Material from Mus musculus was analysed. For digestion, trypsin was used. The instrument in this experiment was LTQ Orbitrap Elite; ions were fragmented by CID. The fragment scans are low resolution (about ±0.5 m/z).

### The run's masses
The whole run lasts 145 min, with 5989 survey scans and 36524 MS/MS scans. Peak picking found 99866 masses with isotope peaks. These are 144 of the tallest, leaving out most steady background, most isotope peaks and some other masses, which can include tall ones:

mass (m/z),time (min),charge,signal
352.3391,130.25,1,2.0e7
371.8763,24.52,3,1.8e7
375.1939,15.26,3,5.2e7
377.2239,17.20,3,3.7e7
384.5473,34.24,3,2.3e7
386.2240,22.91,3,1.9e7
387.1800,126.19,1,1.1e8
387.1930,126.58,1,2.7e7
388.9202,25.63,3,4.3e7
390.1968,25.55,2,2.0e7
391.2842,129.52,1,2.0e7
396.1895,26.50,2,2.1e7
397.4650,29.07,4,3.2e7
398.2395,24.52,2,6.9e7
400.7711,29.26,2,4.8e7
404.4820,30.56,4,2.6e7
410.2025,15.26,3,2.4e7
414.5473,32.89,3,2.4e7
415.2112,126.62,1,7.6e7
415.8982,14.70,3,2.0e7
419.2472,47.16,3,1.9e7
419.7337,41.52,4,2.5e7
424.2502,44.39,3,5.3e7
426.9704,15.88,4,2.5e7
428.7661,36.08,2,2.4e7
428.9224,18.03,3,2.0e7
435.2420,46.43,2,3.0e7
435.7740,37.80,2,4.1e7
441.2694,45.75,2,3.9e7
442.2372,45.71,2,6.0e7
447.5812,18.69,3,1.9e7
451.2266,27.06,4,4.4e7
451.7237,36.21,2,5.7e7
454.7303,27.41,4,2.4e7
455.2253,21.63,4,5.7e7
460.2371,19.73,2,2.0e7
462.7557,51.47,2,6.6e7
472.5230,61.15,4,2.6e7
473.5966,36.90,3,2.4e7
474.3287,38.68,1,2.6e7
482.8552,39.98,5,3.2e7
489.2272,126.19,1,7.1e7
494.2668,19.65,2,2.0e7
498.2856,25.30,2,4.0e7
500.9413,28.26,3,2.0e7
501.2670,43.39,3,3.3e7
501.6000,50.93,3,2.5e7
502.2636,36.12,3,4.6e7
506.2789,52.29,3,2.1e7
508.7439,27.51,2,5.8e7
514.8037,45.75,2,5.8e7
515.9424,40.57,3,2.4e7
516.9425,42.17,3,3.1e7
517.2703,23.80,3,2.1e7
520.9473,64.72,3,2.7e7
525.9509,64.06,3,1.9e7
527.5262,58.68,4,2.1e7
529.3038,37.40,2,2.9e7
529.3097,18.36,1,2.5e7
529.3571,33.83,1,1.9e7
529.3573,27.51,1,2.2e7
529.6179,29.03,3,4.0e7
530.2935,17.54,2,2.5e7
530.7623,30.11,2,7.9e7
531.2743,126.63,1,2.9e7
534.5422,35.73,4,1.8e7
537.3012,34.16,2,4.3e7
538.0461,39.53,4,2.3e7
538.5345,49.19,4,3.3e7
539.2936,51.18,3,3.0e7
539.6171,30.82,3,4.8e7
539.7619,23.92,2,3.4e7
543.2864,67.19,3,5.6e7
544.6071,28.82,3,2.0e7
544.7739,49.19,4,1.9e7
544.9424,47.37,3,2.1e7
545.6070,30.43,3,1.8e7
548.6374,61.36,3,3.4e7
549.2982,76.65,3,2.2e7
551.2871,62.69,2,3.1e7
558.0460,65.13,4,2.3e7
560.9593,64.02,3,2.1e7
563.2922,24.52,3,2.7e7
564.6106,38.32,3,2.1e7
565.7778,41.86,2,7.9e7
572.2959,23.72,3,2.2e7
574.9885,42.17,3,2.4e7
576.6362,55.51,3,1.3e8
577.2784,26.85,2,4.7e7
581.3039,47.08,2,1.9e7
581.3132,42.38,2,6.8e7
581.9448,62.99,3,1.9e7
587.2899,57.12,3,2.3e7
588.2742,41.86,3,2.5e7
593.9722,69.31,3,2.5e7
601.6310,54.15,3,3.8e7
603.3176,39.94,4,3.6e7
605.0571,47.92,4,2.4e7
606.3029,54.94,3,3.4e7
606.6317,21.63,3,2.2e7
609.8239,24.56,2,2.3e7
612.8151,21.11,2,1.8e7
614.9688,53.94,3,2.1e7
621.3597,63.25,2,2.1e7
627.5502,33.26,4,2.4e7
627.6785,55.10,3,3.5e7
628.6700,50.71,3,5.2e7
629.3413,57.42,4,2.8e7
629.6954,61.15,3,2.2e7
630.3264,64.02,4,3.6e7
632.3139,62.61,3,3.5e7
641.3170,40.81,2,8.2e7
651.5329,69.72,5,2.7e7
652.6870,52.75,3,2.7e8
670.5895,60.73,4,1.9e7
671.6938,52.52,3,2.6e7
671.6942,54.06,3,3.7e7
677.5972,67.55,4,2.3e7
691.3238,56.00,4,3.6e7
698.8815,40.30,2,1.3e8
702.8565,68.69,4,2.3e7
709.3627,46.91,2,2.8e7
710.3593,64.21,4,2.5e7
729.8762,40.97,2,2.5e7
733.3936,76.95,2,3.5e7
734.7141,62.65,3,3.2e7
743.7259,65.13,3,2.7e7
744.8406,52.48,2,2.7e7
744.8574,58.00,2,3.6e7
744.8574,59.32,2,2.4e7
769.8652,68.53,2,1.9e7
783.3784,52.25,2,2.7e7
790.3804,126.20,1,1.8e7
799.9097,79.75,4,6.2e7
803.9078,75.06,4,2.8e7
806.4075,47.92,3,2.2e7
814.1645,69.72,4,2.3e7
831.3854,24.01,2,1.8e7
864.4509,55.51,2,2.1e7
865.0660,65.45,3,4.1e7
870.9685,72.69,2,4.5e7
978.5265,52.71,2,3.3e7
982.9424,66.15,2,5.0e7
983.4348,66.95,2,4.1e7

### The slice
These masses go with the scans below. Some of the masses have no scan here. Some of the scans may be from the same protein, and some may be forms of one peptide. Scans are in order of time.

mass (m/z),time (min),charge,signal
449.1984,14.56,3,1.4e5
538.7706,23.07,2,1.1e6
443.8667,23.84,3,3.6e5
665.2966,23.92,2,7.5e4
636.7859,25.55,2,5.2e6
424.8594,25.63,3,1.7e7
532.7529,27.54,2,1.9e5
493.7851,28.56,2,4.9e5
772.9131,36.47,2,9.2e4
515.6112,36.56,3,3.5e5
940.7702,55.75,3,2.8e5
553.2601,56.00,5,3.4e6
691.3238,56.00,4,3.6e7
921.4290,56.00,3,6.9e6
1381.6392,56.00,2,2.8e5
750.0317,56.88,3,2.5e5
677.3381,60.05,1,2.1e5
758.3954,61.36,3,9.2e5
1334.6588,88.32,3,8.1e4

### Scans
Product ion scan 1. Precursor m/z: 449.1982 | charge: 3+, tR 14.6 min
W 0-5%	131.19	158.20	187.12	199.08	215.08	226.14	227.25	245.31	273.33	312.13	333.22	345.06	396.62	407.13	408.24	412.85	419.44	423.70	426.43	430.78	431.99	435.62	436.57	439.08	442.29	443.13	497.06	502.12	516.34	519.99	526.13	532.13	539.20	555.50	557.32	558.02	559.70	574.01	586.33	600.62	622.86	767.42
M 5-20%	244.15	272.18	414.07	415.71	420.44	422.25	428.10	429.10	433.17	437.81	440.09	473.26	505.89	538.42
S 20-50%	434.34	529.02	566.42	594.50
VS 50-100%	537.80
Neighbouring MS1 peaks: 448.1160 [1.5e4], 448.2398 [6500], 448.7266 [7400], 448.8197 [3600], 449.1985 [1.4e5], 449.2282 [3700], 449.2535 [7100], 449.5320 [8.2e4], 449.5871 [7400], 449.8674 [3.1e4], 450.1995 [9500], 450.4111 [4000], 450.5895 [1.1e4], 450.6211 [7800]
Best match: (cam)-TLEDQM(ox)NEHR [0.55]
Labelled peaks: a2 244.15, b2 272.18, y6 2+ 415.71, y7 2+ 473.26, y8-H2O 2+ or y8-NH3 2+ 529.02, y8 2+ 537.80, y9 2+ 594.50

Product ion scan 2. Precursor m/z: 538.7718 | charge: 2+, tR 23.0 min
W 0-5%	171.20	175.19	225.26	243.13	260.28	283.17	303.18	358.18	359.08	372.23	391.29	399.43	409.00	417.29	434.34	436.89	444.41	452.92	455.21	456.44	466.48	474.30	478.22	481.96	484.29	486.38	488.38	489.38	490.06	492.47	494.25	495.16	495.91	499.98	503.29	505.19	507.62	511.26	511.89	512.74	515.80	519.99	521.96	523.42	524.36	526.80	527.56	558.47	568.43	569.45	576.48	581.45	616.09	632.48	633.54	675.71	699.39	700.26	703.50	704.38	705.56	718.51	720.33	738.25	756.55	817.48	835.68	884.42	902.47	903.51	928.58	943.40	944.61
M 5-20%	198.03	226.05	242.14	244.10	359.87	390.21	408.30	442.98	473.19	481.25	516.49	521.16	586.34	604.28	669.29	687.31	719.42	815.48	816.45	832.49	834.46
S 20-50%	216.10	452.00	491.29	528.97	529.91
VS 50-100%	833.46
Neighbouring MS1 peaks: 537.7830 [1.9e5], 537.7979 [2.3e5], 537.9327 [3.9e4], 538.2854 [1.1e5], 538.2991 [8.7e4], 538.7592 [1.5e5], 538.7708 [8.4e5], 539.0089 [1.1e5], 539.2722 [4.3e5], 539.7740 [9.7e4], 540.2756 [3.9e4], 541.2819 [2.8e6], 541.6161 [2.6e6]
Best match: (cam)-SVNDLTSQR [0.50]
Labelled peaks: y1 175.19, a2 216.10, b2-H2O 226.05, b2 244.10, y2 303.18, b3 358.18, y3 390.21, y3 13C 391.29, y7-H2O 2+ 408.30, b4 473.19, b4 13C 474.30, y4 491.29, y4 13C 492.47, b5-H2O 568.43, b5 or y5-H2O 586.34, y5 604.28, b6-H2O 669.29, b6 687.31, y6 719.42, y6 13C 720.33, y7-H2O 815.48, y7-H2O 13C 816.45, y7 833.46, y7 13C 834.46, b8 902.47, b8 13C 903.51

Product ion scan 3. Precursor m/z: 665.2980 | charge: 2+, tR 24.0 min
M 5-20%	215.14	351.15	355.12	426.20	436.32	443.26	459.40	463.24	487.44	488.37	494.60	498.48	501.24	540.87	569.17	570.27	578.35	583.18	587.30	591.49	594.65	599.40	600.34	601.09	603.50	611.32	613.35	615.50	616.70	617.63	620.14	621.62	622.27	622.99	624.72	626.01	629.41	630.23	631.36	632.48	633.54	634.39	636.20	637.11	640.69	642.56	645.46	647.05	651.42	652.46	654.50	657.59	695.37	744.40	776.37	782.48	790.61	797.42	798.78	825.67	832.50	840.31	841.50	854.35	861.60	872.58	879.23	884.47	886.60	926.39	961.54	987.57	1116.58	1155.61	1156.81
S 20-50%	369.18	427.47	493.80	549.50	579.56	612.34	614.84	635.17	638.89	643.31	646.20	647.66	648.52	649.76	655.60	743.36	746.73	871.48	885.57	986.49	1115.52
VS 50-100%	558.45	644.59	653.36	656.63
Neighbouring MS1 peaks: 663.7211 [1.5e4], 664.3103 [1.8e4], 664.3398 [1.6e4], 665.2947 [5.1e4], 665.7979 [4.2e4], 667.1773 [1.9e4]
Best match: TLEDQMNEH(cam)R [0.90]
Labelled peaks: b2 215.14, y2-H2O 351.15, y2 369.18, y6 2+ 436.32, b4 459.40, y7 2+ 493.80, y8 2+ 558.45, b5 587.30, y4 612.34, y4 13C 613.35, y9 2+ 614.84, prec-H2O 2+ 656.63, y5 743.36, y5 13C 744.40, b7 832.50, y6 871.48, y6 13C 872.58, b8 961.54, y7 986.49, y7 13C 987.57, y8 1115.52, y8 13C 1116.58, b9 1155.61, b9 13C 1156.81

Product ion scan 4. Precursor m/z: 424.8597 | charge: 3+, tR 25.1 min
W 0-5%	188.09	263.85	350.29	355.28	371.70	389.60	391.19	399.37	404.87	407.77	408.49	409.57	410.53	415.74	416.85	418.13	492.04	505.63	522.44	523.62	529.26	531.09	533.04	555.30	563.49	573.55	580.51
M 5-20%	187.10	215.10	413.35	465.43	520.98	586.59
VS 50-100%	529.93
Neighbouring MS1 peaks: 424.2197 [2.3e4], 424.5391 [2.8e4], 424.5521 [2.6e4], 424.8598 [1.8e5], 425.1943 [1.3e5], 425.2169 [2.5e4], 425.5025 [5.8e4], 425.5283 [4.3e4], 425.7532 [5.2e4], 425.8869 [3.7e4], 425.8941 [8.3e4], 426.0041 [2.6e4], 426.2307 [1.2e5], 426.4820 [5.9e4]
Against scan 3, the neutral mass is about 57.02 Da lighter. Shared peaks include that scan's b2. Moved by the same mass, divided by the ion's charge: that scan's y7 2+ to 465.43, y8 2+ to 529.93, y9 2+ to 586.59.
Best match: TLEDQMNEHR [0.98]
Labelled peaks: a2 187.10, b2 215.10, y7 2+ 465.43, y8-H2O 2+ 520.98, y8 2+ 529.93, y9 2+ 586.59

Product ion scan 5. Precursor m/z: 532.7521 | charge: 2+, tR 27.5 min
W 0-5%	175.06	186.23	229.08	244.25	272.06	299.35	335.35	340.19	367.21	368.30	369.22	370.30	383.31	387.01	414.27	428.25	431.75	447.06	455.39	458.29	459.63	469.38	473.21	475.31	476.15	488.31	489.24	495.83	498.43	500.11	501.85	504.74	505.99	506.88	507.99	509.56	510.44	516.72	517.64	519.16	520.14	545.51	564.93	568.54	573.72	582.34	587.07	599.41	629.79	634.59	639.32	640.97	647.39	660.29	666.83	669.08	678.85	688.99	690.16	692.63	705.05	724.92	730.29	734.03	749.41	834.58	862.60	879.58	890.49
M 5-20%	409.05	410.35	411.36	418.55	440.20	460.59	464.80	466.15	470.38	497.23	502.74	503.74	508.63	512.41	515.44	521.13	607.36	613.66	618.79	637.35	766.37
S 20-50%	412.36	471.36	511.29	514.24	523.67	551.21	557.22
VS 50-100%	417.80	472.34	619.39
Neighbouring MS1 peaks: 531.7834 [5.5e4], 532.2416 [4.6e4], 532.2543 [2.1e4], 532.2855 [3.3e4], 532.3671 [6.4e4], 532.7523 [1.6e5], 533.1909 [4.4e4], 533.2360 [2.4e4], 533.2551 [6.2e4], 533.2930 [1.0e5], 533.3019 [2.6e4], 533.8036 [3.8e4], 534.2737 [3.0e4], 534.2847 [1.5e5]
Best match: ANLEK(carb)MC(cam)R [0.40]
Labelled peaks: y1 175.06, b2 186.23, b3 299.35, y2 335.35, b4-H2O 410.35, b4-NH3 411.36, b4 428.25, y6 2+ 440.20, y3 466.15, prec-H2O 2+ 523.67, b5-NH3 582.34, b5 599.41, y4 637.35, y5 766.37, y6 879.58

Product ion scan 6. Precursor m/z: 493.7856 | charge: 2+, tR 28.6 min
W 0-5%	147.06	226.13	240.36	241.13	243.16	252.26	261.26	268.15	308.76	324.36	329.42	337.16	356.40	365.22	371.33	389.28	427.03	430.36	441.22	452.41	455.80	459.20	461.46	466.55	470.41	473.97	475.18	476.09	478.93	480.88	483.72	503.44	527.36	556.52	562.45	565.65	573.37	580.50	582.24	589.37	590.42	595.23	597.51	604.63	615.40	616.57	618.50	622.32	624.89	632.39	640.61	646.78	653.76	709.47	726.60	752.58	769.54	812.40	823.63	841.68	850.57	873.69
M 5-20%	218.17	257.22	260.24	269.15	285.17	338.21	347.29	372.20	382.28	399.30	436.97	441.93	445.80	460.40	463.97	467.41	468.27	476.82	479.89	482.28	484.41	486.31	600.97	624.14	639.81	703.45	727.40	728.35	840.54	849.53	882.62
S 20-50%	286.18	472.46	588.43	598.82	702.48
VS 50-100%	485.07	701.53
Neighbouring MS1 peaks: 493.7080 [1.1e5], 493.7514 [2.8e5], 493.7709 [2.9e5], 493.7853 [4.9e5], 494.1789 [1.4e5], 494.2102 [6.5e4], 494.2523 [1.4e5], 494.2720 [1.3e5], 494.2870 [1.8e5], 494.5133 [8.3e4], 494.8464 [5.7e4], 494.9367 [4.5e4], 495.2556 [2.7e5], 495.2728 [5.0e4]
Best match: NK(carb)IQLEAK [0.55]; (carb)-NKIQLEAK [0.35]
The peaks do not settle the modification site.
Labelled peaks, assuming the first: y2 218.17, b2-H2O 268.15, b2-NH3 269.15, b2 286.18, y3 347.29, a3 371.33, b3-NH3 382.28, b3 399.30, y7 2+ 436.97, y4 460.40, y4 13C 461.46, prec-H2O 2+ 485.07, b4 527.36, y5 588.43, y5 13C 589.37, y6 701.53, y6 13C 702.48, b6 769.54, b7 840.54, b7 13C 841.68

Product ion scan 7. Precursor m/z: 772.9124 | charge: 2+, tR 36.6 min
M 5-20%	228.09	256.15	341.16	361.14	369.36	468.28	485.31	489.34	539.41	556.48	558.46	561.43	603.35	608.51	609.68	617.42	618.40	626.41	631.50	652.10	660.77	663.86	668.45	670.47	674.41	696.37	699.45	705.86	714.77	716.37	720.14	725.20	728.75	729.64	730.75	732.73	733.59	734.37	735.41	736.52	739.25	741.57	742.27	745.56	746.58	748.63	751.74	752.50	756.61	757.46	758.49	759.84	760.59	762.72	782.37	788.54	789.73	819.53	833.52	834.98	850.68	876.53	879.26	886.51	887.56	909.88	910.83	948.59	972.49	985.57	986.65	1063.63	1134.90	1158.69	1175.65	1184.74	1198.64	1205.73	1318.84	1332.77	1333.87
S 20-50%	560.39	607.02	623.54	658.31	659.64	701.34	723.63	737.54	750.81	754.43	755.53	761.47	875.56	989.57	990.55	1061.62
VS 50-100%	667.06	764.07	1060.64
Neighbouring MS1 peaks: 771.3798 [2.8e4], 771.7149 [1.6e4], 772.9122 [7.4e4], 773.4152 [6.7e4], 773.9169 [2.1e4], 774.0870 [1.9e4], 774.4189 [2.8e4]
Best match: VLSK(cam)ANSEVAQWR [0.90]
Labelled peaks: b4-NH3 468.28, b4 485.31, y3 489.34, b5-NH3 539.41, b5 556.48, y4 560.39, y4 13C 561.43, y10 2+ 623.54, y5 659.64, y5 13C 660.77, y11 2+ 667.06, b6 670.47, y12 2+ 723.63, prec-H2O 2+ 764.07, y6 788.54, y6 13C 789.73, y7 875.56, y7 13C 876.53, b8 886.51, b8 13C 887.56, b9 985.57, b9 13C 986.65, y8 989.57, y8 13C 990.55, y9 1060.64, y9 13C 1061.62, b11 1184.74, y11 1332.77, y11 13C 1333.87

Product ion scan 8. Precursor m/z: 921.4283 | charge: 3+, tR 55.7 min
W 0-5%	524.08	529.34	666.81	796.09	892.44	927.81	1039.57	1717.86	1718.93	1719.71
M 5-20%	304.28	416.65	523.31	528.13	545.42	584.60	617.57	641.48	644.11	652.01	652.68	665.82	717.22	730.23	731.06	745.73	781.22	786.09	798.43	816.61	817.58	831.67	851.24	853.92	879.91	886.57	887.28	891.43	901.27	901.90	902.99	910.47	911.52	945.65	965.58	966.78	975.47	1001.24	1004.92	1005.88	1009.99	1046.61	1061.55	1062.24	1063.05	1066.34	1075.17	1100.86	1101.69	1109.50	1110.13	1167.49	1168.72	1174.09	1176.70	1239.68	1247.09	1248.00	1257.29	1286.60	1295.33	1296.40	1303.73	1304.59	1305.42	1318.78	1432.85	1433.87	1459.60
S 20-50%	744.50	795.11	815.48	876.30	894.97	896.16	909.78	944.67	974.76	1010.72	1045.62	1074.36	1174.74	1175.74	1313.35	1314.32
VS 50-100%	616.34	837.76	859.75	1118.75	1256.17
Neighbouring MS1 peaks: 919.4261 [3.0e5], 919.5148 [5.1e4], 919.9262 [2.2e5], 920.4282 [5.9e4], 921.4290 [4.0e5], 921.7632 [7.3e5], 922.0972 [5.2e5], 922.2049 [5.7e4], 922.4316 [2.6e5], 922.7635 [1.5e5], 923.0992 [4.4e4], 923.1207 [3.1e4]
Best match: HDC(cam)DLLREQYEEETEAKAELQR [0.99]
Labelled peaks: y9 2+ 523.31, b4 528.13, y4 545.42, b9 2+ 584.60, y5 616.34, y11 2+ 652.68, b10 2+ 665.82, b11 2+ 730.23, y6 744.50, b12 2+ 795.11, y13 2+ 798.43, y7 815.48, y7 13C 816.61, y20 3+ 837.76, b13 2+ 859.75, b14 2+ 909.78, b7 910.47, y8 944.67, y8 13C 945.65, b15-H2O 2+ 965.58, b15 2+ 974.76, y16 2+ 1004.92, b16 2+ 1009.99, b8 1039.57, y9 1045.62, y9 13C 1046.61, y17 2+ 1061.55, b17 2+ 1074.36, b18 2+ 1109.50, b9 1167.49, b19 2+ 1174.09, y10 1174.74, y19 2+ 1175.74, y11 1303.73, y21 2+ 1313.35, y12 1432.85, y12 13C 1433.87, b11 1459.60, b13 1717.86, b13 13C 1718.93

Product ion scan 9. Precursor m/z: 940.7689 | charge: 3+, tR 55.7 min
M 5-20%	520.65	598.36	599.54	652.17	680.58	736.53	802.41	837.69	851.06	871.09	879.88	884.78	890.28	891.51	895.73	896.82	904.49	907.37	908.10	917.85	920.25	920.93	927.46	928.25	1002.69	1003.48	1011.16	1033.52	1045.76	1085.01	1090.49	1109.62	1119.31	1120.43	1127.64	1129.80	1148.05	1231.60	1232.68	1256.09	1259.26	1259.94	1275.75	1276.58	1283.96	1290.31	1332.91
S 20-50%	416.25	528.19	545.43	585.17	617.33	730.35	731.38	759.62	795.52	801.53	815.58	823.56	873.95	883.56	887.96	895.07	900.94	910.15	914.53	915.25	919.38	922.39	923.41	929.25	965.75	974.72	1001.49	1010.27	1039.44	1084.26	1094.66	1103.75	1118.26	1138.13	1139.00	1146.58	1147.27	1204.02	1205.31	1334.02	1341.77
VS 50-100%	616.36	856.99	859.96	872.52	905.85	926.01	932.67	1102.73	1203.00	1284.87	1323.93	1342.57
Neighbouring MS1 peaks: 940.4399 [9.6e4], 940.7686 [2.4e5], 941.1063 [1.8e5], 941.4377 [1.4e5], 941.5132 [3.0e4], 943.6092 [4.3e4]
Compared with scan 8, the neutral mass is about 58.02 Da heavier. Recurring here: scan 8's b4, b8, b11 2+, b14 2+, b15 2+, b16 2+, y4 and y5. Shifted by that mass, divided by the ion's charge: that scan's b19 2+ to 1203.00, y17 2+ to 1090.49, y20 3+ to 856.99, y21 2+ to 1342.57.
Best match: HDC(cam)DLLREQYEEETEAK(cm)AELQR [0.75]
Labelled peaks: y3 416.25, b4 528.19, y4 545.43, y5-H2O 598.36, y5 616.36, y5 13C 617.33, b11 2+ 730.35, b18 3+ 759.62, y20 3+ 856.99, y14 2+ 891.51, b14 2+ 910.15, b15 2+ 974.72, b16 2+ 1010.27, b8 1039.44, y17 2+ 1090.49, y18 2+ 1147.27, b19 2+ 1203.00, y20 2+ 1284.87, b21 2+ 1323.93, y21 2+ 1342.57

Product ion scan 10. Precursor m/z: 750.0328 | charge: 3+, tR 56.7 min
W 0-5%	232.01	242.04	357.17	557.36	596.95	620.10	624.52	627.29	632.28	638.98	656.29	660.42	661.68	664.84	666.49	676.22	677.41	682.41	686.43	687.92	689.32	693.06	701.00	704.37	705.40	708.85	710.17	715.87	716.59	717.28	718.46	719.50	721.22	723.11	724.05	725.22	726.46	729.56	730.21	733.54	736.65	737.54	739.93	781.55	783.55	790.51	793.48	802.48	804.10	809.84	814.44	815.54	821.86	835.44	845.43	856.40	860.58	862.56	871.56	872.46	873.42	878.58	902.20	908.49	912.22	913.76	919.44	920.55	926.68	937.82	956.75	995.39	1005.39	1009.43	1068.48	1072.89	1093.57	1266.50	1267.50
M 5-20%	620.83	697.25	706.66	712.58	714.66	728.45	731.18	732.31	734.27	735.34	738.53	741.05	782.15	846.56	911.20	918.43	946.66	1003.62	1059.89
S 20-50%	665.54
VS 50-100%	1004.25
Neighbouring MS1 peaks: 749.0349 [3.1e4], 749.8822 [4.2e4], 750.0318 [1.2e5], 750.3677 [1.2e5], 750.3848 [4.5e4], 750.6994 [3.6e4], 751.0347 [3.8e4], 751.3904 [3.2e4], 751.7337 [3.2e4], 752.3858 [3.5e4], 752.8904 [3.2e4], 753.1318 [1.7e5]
Best match: LQDAEEAVEAVNAK(cam)C(cam)SSLEK [0.50]; LQDAEEAVEAVNAKC(cam)SSLE(cam)K [0.15]
The peaks do not settle the modification site.
Labelled peaks, assuming the first: b2 242.04, y10 2+ 596.95, y11 2+ 632.28, b6 686.43, y19-H2O 3+ or y19-NH3 3+ 706.66, y14 2+ 782.15, y15 2+ 846.56, y7 908.49, y16 2+ 911.20, y17 2+ 946.66, y18 2+ 1004.25, y9 1093.57

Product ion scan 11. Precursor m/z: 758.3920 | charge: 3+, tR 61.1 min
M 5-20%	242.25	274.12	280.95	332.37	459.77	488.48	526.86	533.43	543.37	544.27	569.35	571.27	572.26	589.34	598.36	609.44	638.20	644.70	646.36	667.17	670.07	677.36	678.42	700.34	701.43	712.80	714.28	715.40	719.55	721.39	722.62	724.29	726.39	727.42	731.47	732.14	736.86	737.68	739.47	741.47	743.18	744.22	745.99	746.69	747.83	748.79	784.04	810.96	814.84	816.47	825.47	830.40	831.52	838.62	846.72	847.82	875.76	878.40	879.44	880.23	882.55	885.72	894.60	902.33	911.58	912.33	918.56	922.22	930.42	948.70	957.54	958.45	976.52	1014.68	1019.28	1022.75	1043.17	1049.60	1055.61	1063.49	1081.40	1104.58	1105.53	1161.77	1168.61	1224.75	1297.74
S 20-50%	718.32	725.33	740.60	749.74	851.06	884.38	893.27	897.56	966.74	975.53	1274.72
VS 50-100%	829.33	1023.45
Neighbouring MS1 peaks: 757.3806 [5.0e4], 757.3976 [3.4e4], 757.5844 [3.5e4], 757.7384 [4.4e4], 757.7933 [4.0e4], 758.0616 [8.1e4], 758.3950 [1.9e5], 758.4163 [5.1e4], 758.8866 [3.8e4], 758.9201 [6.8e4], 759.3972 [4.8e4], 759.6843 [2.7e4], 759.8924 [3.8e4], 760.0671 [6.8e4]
Best match: VKLEQQVDDLEGSLEQEK(cm)K [0.65]; VKLEQQVDDLEGSLEQEKK(cm) [0.05]
The peaks do not settle the modification site.
Labelled peaks, assuming the first: y4-H2O 572.26, b5 598.36, b13 2+ 721.39, y12 2+ 725.33, b7 825.47, y14 2+ 838.62, b16-H2O 2+ 897.56, y16 2+ 966.74, y17 2+ 1023.45, b9 1055.61, y9 1105.53, b10 1168.61, b11 1297.74

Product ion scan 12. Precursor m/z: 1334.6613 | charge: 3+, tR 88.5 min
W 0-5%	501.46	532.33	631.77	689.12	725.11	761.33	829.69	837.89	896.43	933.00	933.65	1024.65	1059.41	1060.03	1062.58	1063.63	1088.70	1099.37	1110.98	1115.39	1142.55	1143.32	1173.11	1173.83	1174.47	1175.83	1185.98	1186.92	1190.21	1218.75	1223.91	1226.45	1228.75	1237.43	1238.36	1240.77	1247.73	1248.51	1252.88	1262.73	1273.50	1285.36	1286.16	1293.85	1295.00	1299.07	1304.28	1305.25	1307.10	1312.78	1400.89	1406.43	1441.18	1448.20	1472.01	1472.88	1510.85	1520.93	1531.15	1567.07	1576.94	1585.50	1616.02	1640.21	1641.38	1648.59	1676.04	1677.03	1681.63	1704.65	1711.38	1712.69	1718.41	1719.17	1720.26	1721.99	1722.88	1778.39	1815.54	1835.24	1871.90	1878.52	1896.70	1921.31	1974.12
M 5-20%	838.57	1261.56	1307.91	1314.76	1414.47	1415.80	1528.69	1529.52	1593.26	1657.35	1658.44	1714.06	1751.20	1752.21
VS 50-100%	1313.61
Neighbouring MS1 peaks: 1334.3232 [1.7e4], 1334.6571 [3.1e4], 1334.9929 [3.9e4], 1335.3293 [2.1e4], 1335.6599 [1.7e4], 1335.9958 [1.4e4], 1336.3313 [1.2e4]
Best match: M(ox)VSLLQEKNDLQLQVQAEQDNLADAEERC(cam)DQ(deam)LIK [0.55]; M(ox)VSLLQEKNDLQLQVQAEQDN(deam)LADAEERC(cam)DQLIK [0.15]; M(ox)VSLLQEKNDLQLQVQAEQ(deam)DNLADAEERC(cam)DQLIK [0.05]
The peaks do not settle the modification site.
Labelled peaks, assuming the first: y12 2+ 725.11, y14 2+ 838.57, y18 2+ 1060.03, y8 1062.58, y8 13C 1063.63, y31 3+ 1223.91, y21-H2O 2+ 1228.75, y32 3+ 1252.88, b23-H2O 2+ 1304.28, b23 2+ 1313.61, b12 1415.80, b13 1528.69, y26 2+ 1529.52, y27 2+ 1593.26, y29 2+ 1721.99, b30 2+ 1751.20, y30 2+ 1778.39, b31 2+ 1815.54

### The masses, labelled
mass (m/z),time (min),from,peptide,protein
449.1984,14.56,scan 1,(cam)-TLEDQM(ox)NEHR (uncertain),"Myh7, if the peptide is right"
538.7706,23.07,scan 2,(cam)-SVNDLTSQR (only a guess),"Myh7, if the peptide is right"
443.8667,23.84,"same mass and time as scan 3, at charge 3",TLEDQMNEH(cam)R,Myh7
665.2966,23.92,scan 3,TLEDQMNEH(cam)R,Myh7
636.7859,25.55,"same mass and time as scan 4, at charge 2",TLEDQMNEHR,Myh7
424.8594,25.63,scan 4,TLEDQMNEHR,Myh7
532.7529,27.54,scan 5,ANLEK(carb)MC(cam)R (only a guess),"Myh7, if the peptide is right"
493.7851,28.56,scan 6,NK(carb)IQLEAK (site uncertain),Myh7 (or a close relative)
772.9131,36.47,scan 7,VLSK(cam)ANSEVAQWR,Myh7 (or a close relative)
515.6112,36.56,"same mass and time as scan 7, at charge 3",VLSK(cam)ANSEVAQWR,Myh7 (or a close relative)
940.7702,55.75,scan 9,HDC(cam)DLLREQYEEETEAK(cm)AELQR (uncertain),"Myh7, if the peptide is right"
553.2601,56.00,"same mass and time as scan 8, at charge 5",HDC(cam)DLLREQYEEETEAKAELQR,Myh7
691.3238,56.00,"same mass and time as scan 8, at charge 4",HDC(cam)DLLREQYEEETEAKAELQR,Myh7
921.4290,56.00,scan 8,HDC(cam)DLLREQYEEETEAKAELQR,Myh7
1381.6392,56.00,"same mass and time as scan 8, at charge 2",HDC(cam)DLLREQYEEETEAKAELQR,Myh7
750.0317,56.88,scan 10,LQDAEEAVEAVNAK(cam)C(cam)SSLEK (uncertain),"Myh7 (or a close relative), if the peptide is right"
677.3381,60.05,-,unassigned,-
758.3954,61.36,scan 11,VKLEQQVDDLEGSLEQEK(cm)K (uncertain),"Myh7 (or a close relative), if the peptide is right"
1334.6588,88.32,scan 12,M(ox)VSLLQEKNDLQLQVQAEQDNLADAEERC(cam)DQ(deam)LIK (uncertain),"Myh7, if the peptide is right"

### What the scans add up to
- Scans 3, 4, 6, 7 and 8: 4 peptides of Myosin-7 (Myh7, Q91Z83). These scans cover residues 911-918, 1251-1260 and 1338-1372 of its 1935 residues. 2 of the peptides could also come from a close relative. Scans 1, 2, 5, 9, 10, 11 and 12 may belong here too.